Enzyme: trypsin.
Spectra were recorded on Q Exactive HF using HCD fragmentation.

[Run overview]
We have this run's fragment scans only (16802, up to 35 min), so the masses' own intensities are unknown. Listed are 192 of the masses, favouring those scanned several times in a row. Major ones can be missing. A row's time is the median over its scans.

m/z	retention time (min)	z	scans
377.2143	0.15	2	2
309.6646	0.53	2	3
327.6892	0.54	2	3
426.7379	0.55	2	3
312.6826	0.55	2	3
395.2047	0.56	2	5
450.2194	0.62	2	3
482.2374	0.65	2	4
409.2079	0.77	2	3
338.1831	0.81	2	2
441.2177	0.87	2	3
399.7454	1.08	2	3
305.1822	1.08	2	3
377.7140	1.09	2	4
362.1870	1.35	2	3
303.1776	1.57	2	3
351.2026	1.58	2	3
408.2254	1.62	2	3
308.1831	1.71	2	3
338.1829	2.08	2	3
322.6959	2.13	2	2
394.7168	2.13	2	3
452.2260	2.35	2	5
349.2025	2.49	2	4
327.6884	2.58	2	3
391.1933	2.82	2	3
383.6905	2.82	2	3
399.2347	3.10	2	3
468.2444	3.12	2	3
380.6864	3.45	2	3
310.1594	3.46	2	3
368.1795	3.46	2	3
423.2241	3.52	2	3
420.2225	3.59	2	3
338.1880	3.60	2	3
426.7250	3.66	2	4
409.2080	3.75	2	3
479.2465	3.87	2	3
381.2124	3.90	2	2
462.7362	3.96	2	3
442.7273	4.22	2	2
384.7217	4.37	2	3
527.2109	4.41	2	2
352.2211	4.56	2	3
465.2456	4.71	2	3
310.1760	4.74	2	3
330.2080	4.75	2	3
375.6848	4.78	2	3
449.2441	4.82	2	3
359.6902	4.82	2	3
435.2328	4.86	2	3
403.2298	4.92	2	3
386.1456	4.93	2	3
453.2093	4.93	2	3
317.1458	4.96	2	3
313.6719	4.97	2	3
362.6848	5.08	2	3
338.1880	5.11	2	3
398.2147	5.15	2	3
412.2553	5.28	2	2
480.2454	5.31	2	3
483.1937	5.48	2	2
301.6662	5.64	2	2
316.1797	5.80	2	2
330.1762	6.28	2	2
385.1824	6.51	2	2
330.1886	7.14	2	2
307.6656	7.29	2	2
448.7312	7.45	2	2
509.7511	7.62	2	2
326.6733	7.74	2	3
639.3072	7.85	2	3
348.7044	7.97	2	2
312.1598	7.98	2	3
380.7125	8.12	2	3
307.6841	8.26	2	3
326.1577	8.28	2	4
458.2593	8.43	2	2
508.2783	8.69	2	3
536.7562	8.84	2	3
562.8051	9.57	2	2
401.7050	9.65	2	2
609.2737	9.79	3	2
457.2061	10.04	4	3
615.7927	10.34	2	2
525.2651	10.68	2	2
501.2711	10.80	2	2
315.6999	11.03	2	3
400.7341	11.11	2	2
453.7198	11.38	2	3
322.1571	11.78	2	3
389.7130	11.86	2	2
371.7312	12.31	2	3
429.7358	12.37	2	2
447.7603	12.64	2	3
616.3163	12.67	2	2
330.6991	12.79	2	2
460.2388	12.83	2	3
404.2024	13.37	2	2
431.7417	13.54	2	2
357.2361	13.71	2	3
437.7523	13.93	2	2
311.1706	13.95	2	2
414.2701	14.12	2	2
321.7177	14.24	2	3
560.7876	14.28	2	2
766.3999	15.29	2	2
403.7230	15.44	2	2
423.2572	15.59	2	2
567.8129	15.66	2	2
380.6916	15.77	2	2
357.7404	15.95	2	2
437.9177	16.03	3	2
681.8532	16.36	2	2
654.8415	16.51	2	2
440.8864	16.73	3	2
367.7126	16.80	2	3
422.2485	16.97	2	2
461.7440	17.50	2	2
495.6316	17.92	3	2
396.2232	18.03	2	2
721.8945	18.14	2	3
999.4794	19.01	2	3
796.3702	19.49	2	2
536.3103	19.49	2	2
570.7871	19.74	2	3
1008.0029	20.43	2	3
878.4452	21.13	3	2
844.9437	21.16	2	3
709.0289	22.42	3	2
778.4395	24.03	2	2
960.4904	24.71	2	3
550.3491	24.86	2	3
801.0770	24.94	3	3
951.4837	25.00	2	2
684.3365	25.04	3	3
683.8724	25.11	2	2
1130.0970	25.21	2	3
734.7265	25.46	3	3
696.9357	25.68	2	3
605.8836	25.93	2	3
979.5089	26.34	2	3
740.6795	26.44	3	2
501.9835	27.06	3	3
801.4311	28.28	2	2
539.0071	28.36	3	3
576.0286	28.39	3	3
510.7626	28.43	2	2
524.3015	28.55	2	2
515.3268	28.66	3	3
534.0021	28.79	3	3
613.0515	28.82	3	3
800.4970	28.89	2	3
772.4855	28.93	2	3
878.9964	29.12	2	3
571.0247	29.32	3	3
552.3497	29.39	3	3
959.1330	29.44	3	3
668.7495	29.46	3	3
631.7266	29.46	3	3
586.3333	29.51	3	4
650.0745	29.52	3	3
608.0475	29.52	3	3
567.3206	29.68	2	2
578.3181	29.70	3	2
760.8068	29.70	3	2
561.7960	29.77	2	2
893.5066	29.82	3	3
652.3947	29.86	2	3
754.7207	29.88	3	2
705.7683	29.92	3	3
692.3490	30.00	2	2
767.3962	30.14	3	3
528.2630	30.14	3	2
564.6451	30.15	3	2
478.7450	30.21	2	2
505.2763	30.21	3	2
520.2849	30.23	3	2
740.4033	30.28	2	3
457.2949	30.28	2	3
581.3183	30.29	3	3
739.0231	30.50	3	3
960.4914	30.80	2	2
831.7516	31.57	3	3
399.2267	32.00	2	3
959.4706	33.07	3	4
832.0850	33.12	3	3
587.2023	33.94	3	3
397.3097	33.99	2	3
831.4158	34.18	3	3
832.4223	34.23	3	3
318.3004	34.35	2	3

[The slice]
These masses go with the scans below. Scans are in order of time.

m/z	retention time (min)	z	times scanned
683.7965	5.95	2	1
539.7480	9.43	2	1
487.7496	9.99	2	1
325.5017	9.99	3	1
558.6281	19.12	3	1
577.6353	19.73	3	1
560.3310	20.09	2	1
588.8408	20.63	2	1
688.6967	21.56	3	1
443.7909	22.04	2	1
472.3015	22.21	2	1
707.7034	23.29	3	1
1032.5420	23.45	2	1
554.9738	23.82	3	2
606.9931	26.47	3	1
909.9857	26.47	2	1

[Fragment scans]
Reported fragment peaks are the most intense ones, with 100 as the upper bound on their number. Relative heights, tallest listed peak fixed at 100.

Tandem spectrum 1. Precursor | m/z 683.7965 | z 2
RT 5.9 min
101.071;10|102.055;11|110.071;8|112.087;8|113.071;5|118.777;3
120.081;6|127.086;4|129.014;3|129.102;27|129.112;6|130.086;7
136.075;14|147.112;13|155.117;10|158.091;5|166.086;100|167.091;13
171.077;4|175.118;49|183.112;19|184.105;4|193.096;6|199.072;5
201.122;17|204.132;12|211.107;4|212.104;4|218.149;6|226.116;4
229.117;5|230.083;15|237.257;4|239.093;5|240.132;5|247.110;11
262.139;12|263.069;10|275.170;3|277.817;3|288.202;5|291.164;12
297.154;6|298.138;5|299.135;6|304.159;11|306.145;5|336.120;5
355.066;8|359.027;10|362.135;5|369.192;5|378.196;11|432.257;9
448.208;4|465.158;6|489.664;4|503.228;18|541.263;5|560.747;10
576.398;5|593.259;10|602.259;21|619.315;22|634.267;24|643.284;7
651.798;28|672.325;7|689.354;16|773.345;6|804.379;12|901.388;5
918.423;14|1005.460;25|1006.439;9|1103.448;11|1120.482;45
Sequences that fit:
1. VM(ox)DSNDQEKER (confident)
Fragment matches: 175.12 = y1; 1120.48 = y9; 651.80 = p-64^2; 1005.46 = y8; 634.27 = y10^2; 602.26 = y10-64^2; 183.11 = b2-64; 503.23 = y8^2; 689.35 = y5; 918.42 = y7; 804.38 = y6; 1103.45 = y9-17; 304.16 = y2; 102.06 = imm(E); 247.11 = b2; 560.75 = y9^2; 101.07 = imm(Q); 432.26 = y3; 112.09 = imm(R-17); 672.33 = y5-17; 129.11 = imm(R); 901.39 = y7-17; 158.09 = y1-17; 362.14 = b3; 298.14 = b3-64

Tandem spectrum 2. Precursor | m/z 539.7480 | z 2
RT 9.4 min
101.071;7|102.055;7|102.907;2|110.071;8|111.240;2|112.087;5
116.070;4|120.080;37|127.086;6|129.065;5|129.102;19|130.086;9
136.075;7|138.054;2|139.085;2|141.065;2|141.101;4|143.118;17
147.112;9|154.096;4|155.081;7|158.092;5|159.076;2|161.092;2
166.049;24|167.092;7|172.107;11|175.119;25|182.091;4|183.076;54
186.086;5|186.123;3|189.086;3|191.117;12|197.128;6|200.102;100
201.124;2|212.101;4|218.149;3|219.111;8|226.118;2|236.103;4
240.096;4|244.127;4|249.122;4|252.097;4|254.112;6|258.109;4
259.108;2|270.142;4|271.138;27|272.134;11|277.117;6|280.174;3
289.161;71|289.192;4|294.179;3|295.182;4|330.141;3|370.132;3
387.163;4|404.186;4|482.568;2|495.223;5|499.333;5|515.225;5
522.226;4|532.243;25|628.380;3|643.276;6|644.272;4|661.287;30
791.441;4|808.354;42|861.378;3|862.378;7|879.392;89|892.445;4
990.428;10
Sequences that fit:
1. AQAFEQDNR (confident)
Fragment matches: 200.10 = b2; 879.39 = y7; 289.16 = y2; 183.08 = b2-17; 808.35 = y6; 120.08 = imm(F); 661.29 = y5; 271.14 = b3; 532.24 = y4; 175.12 = y1; 191.12 = int AF-28; 172.11 = a2; 272.13 = y2-17; 990.43 = y8-17; 219.11 = int AF; 101.07 = imm(Q); 102.06 = imm(E); 643.28 = y5-18; 277.12 = int FE; 254.11 = b3-17; 495.22 = y8-18^2; 158.09 = y1-17; 112.09 = imm(R-17); 240.10 = int EQ-18; 387.16 = y3-17; 182.09 = b2-18; 404.19 = y3; 258.11 = int EQ; 249.12 = int FE-28; 861.38 = y7-18; 259.11 = int FE-18

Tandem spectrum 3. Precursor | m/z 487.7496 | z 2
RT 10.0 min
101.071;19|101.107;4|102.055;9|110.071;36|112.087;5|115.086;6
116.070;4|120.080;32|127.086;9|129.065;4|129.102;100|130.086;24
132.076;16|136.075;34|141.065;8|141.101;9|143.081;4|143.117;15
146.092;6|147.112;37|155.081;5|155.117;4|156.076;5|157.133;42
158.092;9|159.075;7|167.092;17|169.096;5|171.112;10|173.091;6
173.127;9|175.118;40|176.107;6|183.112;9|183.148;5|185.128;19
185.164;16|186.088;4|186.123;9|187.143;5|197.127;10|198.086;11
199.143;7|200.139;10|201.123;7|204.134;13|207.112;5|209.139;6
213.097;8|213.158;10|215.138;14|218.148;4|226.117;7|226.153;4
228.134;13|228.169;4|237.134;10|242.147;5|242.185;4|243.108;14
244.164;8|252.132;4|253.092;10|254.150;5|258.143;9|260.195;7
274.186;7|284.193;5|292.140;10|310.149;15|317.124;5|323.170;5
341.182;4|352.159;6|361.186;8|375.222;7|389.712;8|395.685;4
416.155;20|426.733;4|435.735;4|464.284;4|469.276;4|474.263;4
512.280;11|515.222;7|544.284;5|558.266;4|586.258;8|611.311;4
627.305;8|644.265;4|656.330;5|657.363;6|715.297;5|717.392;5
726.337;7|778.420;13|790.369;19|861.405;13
Sequences that fit:
1. LAYDHVEK (confident)
Fragment matches: 129.10 = y1-18; 157.13 = a2; 147.11 = y1; 110.07 = imm(H); 136.08 = imm(Y); 130.09 = y1-17; 416.16 = int YDH; 790.37 = y6; 185.13 = b2; 861.41 = y7; 512.28 = y4; 258.14 = y2-18; 102.06 = imm(E); 627.31 = y5; 375.22 = y3; 515.22 = int YDHV; 352.16 = int DHV; 395.69 = y6^2; 101.11 = imm(K)

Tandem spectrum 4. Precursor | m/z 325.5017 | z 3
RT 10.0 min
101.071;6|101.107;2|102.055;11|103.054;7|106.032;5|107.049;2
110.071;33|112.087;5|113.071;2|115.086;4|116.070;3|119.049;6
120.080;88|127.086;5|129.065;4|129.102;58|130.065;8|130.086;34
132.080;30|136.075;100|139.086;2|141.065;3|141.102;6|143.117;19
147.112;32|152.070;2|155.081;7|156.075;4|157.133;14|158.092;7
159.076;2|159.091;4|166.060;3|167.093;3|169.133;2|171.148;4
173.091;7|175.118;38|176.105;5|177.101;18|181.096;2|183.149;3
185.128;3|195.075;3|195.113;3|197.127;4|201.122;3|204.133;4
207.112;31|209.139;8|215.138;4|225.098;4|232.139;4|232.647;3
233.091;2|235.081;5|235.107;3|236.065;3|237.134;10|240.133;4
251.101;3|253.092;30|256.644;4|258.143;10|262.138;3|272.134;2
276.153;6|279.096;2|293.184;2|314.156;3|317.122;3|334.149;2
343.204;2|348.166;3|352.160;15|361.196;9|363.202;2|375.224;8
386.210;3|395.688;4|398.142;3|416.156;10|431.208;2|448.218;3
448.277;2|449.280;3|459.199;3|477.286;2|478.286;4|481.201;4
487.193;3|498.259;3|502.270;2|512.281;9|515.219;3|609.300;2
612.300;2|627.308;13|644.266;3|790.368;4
The same neutral mass as scan 3, at another charge and at about the same time. Recurring here: that scan's b2, y1, y3, y4, y5, y6 and y6^2.
Sequences that fit:
1. LAYDHVEK (confident)
Fragment matches: 136.08 = imm(Y); 129.10 = y1-18; 130.09 = y1-17; 110.07 = imm(H); 147.11 = y1; 352.16 = int DHV; 157.13 = a2; 627.31 = y5; 102.06 = imm(E); 416.16 = int YDH; 258.14 = y2-18; 512.28 = y4; 375.22 = y3; 276.15 = y2; 395.69 = y6^2; 481.20 = int DHVE; 256.64 = y4^2; 790.37 = y6; 185.13 = b2; 314.16 = y5^2; 487.19 = int AYDH; 515.22 = int YDHV; 101.11 = imm(K); 609.30 = y5-18; 431.21 = y7^2

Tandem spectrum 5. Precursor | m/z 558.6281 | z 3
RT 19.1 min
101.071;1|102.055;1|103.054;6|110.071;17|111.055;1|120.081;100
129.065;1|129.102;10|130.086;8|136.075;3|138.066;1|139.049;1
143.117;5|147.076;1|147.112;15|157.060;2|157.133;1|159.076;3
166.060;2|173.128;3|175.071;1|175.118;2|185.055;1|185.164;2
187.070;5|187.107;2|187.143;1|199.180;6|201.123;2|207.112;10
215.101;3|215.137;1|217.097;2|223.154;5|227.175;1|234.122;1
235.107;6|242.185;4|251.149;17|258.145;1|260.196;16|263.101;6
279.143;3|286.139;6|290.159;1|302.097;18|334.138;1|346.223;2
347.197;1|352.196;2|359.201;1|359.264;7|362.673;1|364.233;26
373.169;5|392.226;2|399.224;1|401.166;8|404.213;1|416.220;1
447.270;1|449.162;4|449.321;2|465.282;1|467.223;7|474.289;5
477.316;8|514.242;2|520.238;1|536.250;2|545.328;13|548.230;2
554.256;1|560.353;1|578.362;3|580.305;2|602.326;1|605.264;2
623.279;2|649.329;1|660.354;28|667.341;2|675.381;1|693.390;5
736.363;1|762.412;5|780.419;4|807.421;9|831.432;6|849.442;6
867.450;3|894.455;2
Sequences that fit:
1. IIHLTDSSFDADVLK (confident)
Fragment matches: 120.08 = imm(F); 660.35 = y6; 364.23 = b3; 302.10 = int DAD; 251.15 = int IH; 110.07 = imm(H); 260.20 = y2; 147.11 = y1; 545.33 = y5; 129.10 = y1-18; 207.11 = int SF-28; 807.42 = y7; 401.17 = int DADV; 477.32 = b4; 130.09 = y1-17; 467.22 = int HLTD; 359.26 = y3; 286.14 = int ADV; 199.18 = a2; 263.10 = int FD; 235.11 = int SF; 849.44 = b8-18; 187.07 = int DA; 223.15 = int IH-28; 693.39 = b6; 762.41 = b7-18; 474.29 = y4; 242.19 = y2-18; 780.42 = b7; 449.16 = int FDAD; 578.36 = b5; 159.08 = int DA-28; 215.10 = int DV; 867.45 = b8; 187.11 = int DV-28; 894.46 = y8; 346.22 = b3-18; 449.32 = a4; 217.10 = int SF-18; 352.20 = int HLT; 157.06 = int SS-18; 187.14 = int LT-28; 175.07 = int SS; 227.18 = b2; 147.08 = int SS-28; 560.35 = b5-18; 215.14 = int LT; 465.28 = int IHLT; 334.14 = int FDA; 675.38 = b6-18; 347.20 = b6^2; 399.22 = int ADVL; 404.21 = y7^2

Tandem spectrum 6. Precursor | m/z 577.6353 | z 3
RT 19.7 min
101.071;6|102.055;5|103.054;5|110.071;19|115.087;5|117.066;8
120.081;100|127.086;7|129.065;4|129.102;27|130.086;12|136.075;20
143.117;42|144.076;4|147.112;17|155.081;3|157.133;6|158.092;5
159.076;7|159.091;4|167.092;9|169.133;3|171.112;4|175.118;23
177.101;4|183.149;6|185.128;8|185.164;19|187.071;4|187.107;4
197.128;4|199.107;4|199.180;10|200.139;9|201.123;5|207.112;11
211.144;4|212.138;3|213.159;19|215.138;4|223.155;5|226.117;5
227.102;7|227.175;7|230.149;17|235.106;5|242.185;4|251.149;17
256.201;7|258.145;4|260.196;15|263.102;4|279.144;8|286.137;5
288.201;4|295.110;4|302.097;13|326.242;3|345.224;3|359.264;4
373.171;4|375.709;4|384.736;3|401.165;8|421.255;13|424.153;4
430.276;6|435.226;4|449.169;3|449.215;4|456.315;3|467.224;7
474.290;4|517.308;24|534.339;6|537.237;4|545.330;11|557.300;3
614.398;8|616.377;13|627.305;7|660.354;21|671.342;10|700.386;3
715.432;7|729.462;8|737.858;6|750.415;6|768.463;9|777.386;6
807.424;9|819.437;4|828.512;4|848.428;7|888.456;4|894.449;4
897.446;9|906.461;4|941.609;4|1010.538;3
Sequences that fit:
1. IIH(cam)LTDSSFDADVLK (tentative)
2. (cam)-IIHLTDSSFDADVLK (doubtful)
Fragment matches for the leading candidate: 120.08 = imm(F); 129.10 = y1-18; 660.35 = y6; 110.07 = imm(H); 147.11 = y1; 260.20 = y2; 421.26 = b3; 302.10 = int DAD; 130.09 = y1-17; 545.33 = y5; 199.18 = a2; 807.42 = y7; 401.17 = int DADV; 227.18 = b2; 750.42 = b6; 534.34 = b4; 286.14 = int ADV; 375.71 = b6^2; 359.26 = y3; 906.46 = b8-18; 242.19 = y2-18; 474.29 = y4; 819.44 = b7-18; 894.45 = y8

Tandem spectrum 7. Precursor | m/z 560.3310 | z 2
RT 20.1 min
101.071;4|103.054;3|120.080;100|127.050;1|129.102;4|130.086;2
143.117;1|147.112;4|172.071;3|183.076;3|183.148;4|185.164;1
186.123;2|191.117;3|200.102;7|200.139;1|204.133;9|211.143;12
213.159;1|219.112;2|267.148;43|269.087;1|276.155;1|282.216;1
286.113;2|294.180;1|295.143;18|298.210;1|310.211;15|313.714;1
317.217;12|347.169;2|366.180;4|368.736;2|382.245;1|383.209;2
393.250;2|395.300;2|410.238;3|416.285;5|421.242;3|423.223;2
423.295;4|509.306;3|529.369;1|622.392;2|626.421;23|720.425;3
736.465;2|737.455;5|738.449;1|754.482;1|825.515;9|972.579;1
Sequences that fit:
1. FFAQPLVLGK (confident)
Fragment matches: 120.08 = imm(F); 267.15 = a2; 626.42 = y6; 295.14 = b2; 310.21 = int PLV; 317.22 = y3; 211.14 = int PL; 825.52 = y8; 204.13 = y2; 200.10 = int AQ; 416.29 = y4; 737.46 = y7-17; 183.15 = int PL-28; 423.30 = int PLVL; 101.07 = imm(Q); 147.11 = y1; 129.10 = y1-18; 366.18 = b3; 410.24 = int AQPL; 191.12 = int FA-28; 219.11 = int FA; 130.09 = y1-17; 347.17 = int FAQ; 186.12 = y2-18; 313.71 = y6^2; 185.16 = int LV-28; 972.58 = y9; 754.48 = y7; 213.16 = int LV; 529.37 = y5

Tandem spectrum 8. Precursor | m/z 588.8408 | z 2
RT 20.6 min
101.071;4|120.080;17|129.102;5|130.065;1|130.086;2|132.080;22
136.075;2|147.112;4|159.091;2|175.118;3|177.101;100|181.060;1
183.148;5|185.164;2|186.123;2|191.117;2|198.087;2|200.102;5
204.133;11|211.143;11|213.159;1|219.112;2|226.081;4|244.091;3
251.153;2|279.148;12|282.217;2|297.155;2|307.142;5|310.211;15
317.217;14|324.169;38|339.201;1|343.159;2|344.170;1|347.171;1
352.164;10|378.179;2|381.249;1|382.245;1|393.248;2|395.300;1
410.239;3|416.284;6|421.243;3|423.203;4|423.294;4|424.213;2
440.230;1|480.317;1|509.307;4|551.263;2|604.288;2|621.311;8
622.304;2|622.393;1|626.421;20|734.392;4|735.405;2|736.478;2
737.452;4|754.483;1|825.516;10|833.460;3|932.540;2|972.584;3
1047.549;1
Compared with scan 7, this peptide measures about 57.02 Da heavier. The peaks in common include that scan's y1, y2, y3, y4, y6, y7, y8 and y9. Moved by the same mass: scan 7's b2 to 352.16, b3 to 423.20.
Sequences that fit:
1. (cam)-FFAQPLVLGK (fairly confident)
Fragment matches: 177.10 = a1; 324.17 = a2; 626.42 = y6; 120.08 = imm(F); 310.21 = int PLV; 317.22 = y3; 211.14 = int PL; 204.13 = y2; 352.16 = b2; 825.52 = y8; 416.28 = y4; 183.15 = int PL-28; 200.10 = int AQ; 129.10 = y1-18; 423.29 = int PLVL; 147.11 = y1; 423.20 = b3; 737.45 = y7-17; 101.07 = imm(Q); 410.24 = int AQPL; 972.58 = y9; 130.09 = y1-17; 185.16 = int LV-28; 186.12 = y2-18; 297.16 = int AQP; 191.12 = int FA-28; 551.26 = b4; 219.11 = int FA; 339.20 = int QPL; 480.32 = int PLVLG; 213.16 = int LV; 754.48 = y7; 347.17 = int FAQ

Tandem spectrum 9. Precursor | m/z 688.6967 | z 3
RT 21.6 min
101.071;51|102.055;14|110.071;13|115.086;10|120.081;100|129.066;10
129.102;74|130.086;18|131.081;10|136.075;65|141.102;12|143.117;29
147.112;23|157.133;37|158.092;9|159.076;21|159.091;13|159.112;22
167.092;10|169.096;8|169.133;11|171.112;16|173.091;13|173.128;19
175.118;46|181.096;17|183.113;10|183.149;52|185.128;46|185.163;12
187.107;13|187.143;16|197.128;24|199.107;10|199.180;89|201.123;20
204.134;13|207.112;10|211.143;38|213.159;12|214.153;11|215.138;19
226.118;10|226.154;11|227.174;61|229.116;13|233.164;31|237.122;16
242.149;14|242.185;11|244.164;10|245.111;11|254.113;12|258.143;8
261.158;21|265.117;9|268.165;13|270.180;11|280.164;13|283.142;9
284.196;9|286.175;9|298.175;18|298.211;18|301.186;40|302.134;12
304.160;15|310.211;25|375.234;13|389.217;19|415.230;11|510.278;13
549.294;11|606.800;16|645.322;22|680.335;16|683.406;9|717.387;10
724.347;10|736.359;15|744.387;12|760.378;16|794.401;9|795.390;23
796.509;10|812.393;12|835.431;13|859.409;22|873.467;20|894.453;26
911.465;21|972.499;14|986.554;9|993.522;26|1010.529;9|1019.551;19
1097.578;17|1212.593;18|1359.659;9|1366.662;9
Sequences that fit:
1. LLLTTYFDSVGHNLDTVR (confident)
Fragment matches: 120.08 = imm(F); 199.18 = a2; 136.08 = imm(Y); 227.17 = b2; 175.12 = y1; 911.47 = y8; 1212.59 = y11; 237.12 = y4-17^2; 680.34 = y12^2; 606.80 = y11^2; 110.07 = imm(H); 375.23 = y3; 302.13 = int DSV; 812.39 = y14^2; 717.39 = y6; 158.09 = y1-17; 1359.66 = y12; 1010.53 = y9

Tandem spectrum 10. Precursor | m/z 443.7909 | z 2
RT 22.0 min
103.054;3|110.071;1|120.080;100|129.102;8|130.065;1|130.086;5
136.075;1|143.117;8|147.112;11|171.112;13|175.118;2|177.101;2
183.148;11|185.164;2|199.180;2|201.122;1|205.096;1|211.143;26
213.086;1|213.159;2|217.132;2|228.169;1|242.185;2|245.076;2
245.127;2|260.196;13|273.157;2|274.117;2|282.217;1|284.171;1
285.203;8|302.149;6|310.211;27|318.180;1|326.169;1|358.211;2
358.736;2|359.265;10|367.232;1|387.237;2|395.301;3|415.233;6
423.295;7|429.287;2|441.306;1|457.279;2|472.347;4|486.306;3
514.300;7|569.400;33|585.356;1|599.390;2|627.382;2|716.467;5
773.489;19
Sequences that fit:
1. LGFPLVLK (confident)
Fragment matches: 120.08 = imm(F); 569.40 = y5; 310.21 = int PLV; 211.14 = int PL; 773.49 = y7; 171.11 = b2; 260.20 = y2; 147.11 = y1; 183.15 = int PL-28; 359.27 = y3; 129.10 = y1-18; 285.20 = y5^2; 143.12 = a2; 423.30 = int PLVL; 415.23 = b4; 302.15 = int GFP; 716.47 = y6; 130.09 = y1-17; 472.35 = y4; 457.28 = int FPLV; 213.16 = int LV; 387.24 = a4; 358.21 = int FPL; 185.16 = int LV-28; 245.13 = int FP; 217.13 = int FP-28; 599.39 = a6; 627.38 = b6; 242.19 = y2-18; 177.10 = int GF-28; 358.74 = y6^2; 205.10 = int GF; 318.18 = b3

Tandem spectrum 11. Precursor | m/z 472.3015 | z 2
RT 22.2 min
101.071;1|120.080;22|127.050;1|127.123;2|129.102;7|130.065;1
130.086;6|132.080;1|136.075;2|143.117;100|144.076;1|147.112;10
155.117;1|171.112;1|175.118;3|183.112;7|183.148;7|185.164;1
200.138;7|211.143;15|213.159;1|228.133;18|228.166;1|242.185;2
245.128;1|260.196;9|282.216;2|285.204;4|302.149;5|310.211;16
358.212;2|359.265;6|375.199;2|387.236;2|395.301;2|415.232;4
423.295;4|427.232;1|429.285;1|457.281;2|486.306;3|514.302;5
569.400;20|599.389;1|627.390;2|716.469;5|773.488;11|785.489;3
Relative to scan 10, the neutral mass is about 57.02 Da heavier. Recurring here: that scan's y1, y2, y3, y5, y5^2, y6 and y7. Moved by the same mass: that scan's b2 to 228.13, b3 to 375.20.
Sequences that fit:
1. (cam)-LGFPLVLK (fairly confident)
Fragment matches: 143.12 = a1; 120.08 = imm(F); 569.40 = y5; 228.13 = b2; 310.21 = int PLV; 211.14 = int PL; 773.49 = y7; 147.11 = y1; 260.20 = y2; 129.10 = y1-18; 183.15 = int PL-28; 200.14 = a2; 359.27 = y3; 130.09 = y1-17; 302.15 = int GFP; 716.47 = y6; 415.23 = int GFPL; 285.20 = y5^2; 423.30 = int PLVL; 358.21 = int FPL; 375.20 = b3; 457.28 = int FPLV; 242.19 = y2-18; 228.17 = y4-17^2; 185.16 = int LV-28; 245.13 = int FP; 171.11 = b1; 213.16 = int LV

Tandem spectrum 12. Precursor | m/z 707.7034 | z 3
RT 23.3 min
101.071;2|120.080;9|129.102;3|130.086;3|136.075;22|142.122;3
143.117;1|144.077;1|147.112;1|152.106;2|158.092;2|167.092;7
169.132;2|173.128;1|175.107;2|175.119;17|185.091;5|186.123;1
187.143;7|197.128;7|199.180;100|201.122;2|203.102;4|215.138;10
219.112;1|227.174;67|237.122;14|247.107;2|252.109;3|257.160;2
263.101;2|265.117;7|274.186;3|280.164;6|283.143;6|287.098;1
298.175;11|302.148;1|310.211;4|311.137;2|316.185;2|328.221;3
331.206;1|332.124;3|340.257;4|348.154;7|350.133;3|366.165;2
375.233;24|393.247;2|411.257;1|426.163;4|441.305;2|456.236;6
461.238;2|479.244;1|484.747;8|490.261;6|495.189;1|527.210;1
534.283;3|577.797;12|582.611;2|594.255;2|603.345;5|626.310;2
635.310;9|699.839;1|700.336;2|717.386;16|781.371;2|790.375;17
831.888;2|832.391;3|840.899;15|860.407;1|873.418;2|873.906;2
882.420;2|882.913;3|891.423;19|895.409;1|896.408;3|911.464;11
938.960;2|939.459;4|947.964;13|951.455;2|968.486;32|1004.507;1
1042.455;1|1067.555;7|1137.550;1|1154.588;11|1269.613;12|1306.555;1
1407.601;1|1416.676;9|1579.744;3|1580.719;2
Relative to scan 9, the neutral mass is about 57.02 Da heavier. The peaks in common include scan 9's b2, y1, y3 and y6. Shifted by that mass, divided by the ion's charge: that scan's y8 to 968.49, y9 to 1067.56, y11 to 1269.61, y11^2 to 635.31, y12 to 1416.68.
Sequences that fit:
1. LLLTTYFDSVGH(cam)NLDTVR (fairly confident)
Fragment matches: 199.18 = a2; 227.17 = b2; 968.49 = y8; 375.23 = y3; 136.08 = imm(Y); 891.42 = y15^2; 175.12 = y1; 790.38 = y13^2; 717.39 = y6; 840.90 = y14^2; 237.12 = y4-17^2; 947.96 = y16^2; 1269.61 = y11; 577.80 = y10^2; 1154.59 = y10; 298.18 = int LTT-18; 911.46 = y7; 215.14 = int LT; 635.31 = y11^2; 120.08 = imm(F); 1416.68 = y12; 484.75 = y8^2; 348.15 = int TTY-18; 187.14 = int LT-28; 1067.56 = y9; 265.12 = int TY; 197.13 = int LT-18; 490.26 = y4; 456.24 = y7^2; 283.14 = int YF-28; 185.09 = int TT-18; 603.35 = y5; 939.46 = y16-17^2; 340.26 = b3; 426.16 = int YFD; 203.10 = int TT; 310.21 = int LLT-18; 534.28 = y9^2; 832.39 = y14-17^2; 274.19 = y2; 350.13 = int FDS; 882.91 = y15-17^2; 328.22 = int LLT; 1579.74 = y13; 332.12 = int FDS-18; 252.11 = int GH(cam); 831.89 = y14-18^2; 366.17 = int TTY; 201.12 = int TV; 441.31 = b4; 700.34 = y12-17^2; 263.10 = int FD; 938.96 = y16-18^2; 158.09 = y1-17; 882.42 = y15-18^2; 311.14 = int YF; 951.46 = y8-17; 316.19 = int LTT; 175.11 = int TT-28; 781.37 = y13-18^2; 257.16 = y2-17; 247.11 = int TY-18; 626.31 = y11-18^2; 699.84 = y12-18^2; 173.13 = int TV-28; 527.21 = int TYFD; 479.24 = int LTTY; 1004.51 = y17^2; 1137.55 = y10-17

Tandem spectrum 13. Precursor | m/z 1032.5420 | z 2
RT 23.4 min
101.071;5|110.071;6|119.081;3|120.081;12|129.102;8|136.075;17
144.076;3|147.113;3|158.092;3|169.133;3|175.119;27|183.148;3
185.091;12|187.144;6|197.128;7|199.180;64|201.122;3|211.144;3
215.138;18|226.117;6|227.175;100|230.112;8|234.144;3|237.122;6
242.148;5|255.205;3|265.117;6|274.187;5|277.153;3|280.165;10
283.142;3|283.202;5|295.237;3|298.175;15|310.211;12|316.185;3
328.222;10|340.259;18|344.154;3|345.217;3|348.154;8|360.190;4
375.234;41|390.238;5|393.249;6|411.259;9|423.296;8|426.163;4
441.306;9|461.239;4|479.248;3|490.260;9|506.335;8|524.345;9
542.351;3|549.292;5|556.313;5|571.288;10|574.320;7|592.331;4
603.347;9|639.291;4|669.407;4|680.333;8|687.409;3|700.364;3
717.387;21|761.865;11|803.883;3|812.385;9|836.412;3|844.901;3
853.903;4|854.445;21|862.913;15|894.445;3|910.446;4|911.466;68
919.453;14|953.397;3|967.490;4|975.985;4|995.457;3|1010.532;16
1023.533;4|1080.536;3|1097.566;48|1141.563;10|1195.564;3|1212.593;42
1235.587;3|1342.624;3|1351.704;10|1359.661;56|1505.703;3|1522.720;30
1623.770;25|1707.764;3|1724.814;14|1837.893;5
The same neutral mass as scan 9, in a different charge state, but 2 min later. The peaks in common include that scan's y3, y6, y8, y9, y11, y12, y12^2 and y14^2.
Sequences that fit:
1. LLLTTYFDSVGHNLDTVR (confident)
Fragment matches: 227.18 = b2; 911.47 = y8; 199.18 = a2; 1359.66 = y12; 1097.57 = y10; 1212.59 = y11; 375.23 = y3; 1522.72 = y13; 175.12 = y1; 1623.77 = y14; 717.39 = y6; 854.45 = y7; 215.14 = int LT; 340.26 = b3; 136.08 = imm(Y); 1010.53 = y9; 862.91 = y15^2; 298.18 = int LTT-18; 1724.81 = y15; 919.45 = y16^2; 120.08 = imm(F); 310.21 = int LLT-18; 761.87 = y13^2; 328.22 = int LLT; 524.35 = b5-18; 490.26 = y4; 603.35 = y5; 812.39 = y14^2; 441.31 = b4; 423.30 = b4-18; 680.33 = y12^2; 197.13 = int LT-18; 187.14 = int LT-28; 265.12 = int TY; 237.12 = int TY-28; 110.07 = imm(H); 549.29 = y10^2; 1837.89 = y16; 274.19 = y2; 1023.53 = p-18^2; 426.16 = int YFD; 967.49 = y17-17^2; 910.45 = y16-18^2; 853.90 = y15-18^2; 1342.62 = y12-17; 687.41 = b6-18; 1195.56 = y11-17; 201.12 = int TV; 158.09 = y1-17; 1080.54 = y10-17; 316.19 = int LTT; 894.45 = y8-17; 479.25 = int LTTY; 803.88 = y14-17^2; 542.35 = b5; 700.36 = y6-17; 836.41 = b15-18^2; 1505.70 = y13-17

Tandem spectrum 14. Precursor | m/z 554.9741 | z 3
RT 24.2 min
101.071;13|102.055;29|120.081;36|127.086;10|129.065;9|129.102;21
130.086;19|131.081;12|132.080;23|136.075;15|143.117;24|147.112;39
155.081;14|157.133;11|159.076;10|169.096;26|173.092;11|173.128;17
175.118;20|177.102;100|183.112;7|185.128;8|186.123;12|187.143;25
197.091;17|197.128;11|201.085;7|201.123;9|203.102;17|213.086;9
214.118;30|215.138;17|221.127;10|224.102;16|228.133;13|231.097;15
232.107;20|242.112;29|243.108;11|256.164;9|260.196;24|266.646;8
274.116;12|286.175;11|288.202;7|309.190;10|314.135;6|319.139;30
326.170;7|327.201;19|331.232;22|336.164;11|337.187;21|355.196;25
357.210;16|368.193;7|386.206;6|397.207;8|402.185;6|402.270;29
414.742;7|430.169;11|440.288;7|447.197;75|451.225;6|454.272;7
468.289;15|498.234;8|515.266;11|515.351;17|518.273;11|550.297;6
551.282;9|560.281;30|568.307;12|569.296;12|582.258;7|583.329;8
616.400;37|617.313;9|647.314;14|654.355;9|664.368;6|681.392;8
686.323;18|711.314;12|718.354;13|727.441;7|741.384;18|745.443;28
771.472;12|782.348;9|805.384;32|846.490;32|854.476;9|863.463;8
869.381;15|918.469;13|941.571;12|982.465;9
Sequences that fit:
1. (cam)-FNQIGSLTETLAAIK (leaning)
Fragment matches: 177.10 = a1; 447.20 = b3; 147.11 = y1; 616.40 = y6; 120.08 = imm(F); 846.49 = y8; 319.14 = b2; 560.28 = b4; 102.06 = imm(E); 402.27 = y4; 745.44 = y7; 260.20 = y2; 331.23 = y3; 129.10 = y1-18; 130.09 = y1-17; 686.32 = b6-18; 515.35 = y5; 357.21 = int TLAA; 918.47 = b8; 101.07 = imm(Q); 941.57 = y9-18; 286.18 = int TLA; 430.17 = b3-17; 256.16 = int LAA; 414.74 = y8-18^2; 664.37 = y13-17^2

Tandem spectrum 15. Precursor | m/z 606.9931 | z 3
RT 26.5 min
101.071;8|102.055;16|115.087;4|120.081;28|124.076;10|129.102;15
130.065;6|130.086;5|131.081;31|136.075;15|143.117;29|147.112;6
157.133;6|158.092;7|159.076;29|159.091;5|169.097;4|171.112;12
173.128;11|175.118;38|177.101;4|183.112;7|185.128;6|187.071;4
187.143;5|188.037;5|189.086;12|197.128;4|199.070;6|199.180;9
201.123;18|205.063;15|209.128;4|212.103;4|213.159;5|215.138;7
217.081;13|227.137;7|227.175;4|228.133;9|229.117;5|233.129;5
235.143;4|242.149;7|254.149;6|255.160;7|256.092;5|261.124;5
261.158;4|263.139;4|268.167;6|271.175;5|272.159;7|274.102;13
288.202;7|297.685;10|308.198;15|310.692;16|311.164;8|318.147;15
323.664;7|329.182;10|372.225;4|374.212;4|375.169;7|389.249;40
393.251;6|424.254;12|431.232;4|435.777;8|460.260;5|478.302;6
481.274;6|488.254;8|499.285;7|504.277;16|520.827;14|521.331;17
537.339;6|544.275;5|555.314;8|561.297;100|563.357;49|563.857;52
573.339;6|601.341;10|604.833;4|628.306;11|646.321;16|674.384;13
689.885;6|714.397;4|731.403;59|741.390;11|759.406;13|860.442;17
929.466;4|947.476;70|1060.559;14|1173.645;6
Sequences that fit:
1. SAIGLGM(ox)LLSEGIGDTLR (confident)
Fragment matches: 561.30 = y5; 947.48 = y9; 731.40 = y7; 389.25 = y3; 175.12 = y1; 131.08 = a2; 159.08 = b2; 143.12 = int IG-28; 201.12 = int LS; 860.44 = y8; 646.32 = b7; 504.28 = y4; 102.06 = imm(E); 205.06 = int GM(ox); 318.15 = int LGM(ox); 1060.56 = y10; 274.10 = int SEG; 217.08 = int SE; 759.41 = b8; 674.38 = y6; 424.25 = b5-18; 171.11 = int IG; 189.09 = int SE-28; 628.31 = b7-18; 173.13 = int LS-28; 741.39 = b8-18; 329.18 = b4; 228.13 = int GLG; 199.18 = int LL-28; 158.09 = y1-17; 215.14 = int TL; 242.15 = int AIG; 272.16 = b3; 499.29 = b6; 375.17 = int GLGM(ox); 183.11 = int LS-18; 288.20 = y2; 199.07 = int SE-18; 254.15 = b3-18; 1173.65 = y11; 481.27 = b6-18; 157.13 = int AI-28; 185.13 = int AI; 256.09 = int SEG-18; 233.13 = int M(ox)L-28; 544.28 = y5-17; 271.18 = y2-17; 187.14 = int TL-28; 261.12 = int M(ox)L; 197.13 = int TL-18; 431.23 = int LGM(ox)L; 227.18 = int LL; 374.21 = int M(ox)LL; 372.23 = y3-17; 187.07 = int EG; 929.47 = y9-18

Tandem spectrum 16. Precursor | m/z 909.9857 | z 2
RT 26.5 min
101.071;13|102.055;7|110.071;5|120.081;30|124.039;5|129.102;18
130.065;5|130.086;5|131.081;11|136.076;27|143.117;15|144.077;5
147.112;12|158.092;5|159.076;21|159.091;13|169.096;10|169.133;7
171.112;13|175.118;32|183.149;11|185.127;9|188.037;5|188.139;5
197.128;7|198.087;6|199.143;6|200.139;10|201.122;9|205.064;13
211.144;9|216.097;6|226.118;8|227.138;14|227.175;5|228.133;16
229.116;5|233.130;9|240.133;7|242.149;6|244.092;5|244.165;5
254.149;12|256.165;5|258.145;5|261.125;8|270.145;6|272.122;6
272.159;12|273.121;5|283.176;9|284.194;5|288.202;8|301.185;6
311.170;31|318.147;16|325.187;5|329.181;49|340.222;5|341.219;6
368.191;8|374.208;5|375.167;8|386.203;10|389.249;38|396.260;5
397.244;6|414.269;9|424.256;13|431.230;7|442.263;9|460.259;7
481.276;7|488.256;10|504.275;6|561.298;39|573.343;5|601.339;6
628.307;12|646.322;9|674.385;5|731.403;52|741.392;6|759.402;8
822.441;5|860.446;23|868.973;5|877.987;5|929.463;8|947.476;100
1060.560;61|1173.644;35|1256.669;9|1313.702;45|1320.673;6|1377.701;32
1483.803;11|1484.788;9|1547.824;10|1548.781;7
The same neutral mass as scan 15, in a different charge state and at about the same time. Shared peaks include that scan's y4, y5, y6, y7, y8, y9, y10 and y11.
Sequences that fit:
1. SAIGLGM(ox)LLSEGIGDTLR (confident)
Fragment matches: 947.48 = y9; 1060.56 = y10; 731.40 = y7; 329.18 = b4; 1313.70 = y13-64; 561.30 = y5; 389.25 = y3; 1173.64 = y11; 175.12 = y1; 1377.70 = y13; 311.17 = b4-18; 860.45 = y8; 159.08 = b2; 318.15 = int LGM(ox); 228.13 = int GLG; 143.12 = int IG-28; 424.26 = b5-18; 205.06 = int GM(ox); 171.11 = int IG; 254.15 = b3-18; 272.16 = b3; 628.31 = b7-18; 131.08 = a2; 1483.80 = y15-64; 442.26 = b5; 233.13 = int M(ox)L-28; 185.13 = int AI; 201.12 = int LS; 414.27 = a5; 646.32 = b7; 375.17 = int GLGM(ox); 261.13 = int M(ox)L; 288.20 = y2; 759.40 = b8; 929.46 = y9-18; 481.28 = b6-18; 431.23 = int LGM(ox)L; 102.06 = imm(E); 741.39 = b8-18; 242.15 = int AIG; 1320.67 = y12; 301.19 = a4; 504.28 = y4; 341.22 = int IGLG; 674.39 = y6; 227.18 = int LL; 244.17 = a3; 822.44 = y16-17^2; 374.21 = int M(ox)LL; 877.99 = p-64^2; 158.09 = y1-17; 284.19 = int IGL

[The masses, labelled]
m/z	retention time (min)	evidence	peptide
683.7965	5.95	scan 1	VM(ox)DSNDQEKER
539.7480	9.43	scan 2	AQAFEQDNR
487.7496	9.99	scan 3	LAYDHVEK
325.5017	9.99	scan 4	LAYDHVEK
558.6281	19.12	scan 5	IIHLTDSSFDADVLK
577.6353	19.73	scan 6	IIH(cam)LTDSSFDADVLK (only a guess)
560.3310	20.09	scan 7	FFAQPLVLGK
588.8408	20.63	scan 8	(cam)-FFAQPLVLGK
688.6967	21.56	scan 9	LLLTTYFDSVGHNLDTVR
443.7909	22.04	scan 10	LGFPLVLK
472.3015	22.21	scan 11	(cam)-LGFPLVLK
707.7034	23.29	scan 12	LLLTTYFDSVGH(cam)NLDTVR
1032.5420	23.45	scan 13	LLLTTYFDSVGHNLDTVR
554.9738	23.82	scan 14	(cam)-FNQIGSLTETLAAIK (uncertain)
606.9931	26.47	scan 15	SAIGLGM(ox)LLSEGIGDTLR
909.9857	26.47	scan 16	SAIGLGM(ox)LLSEGIGDTLR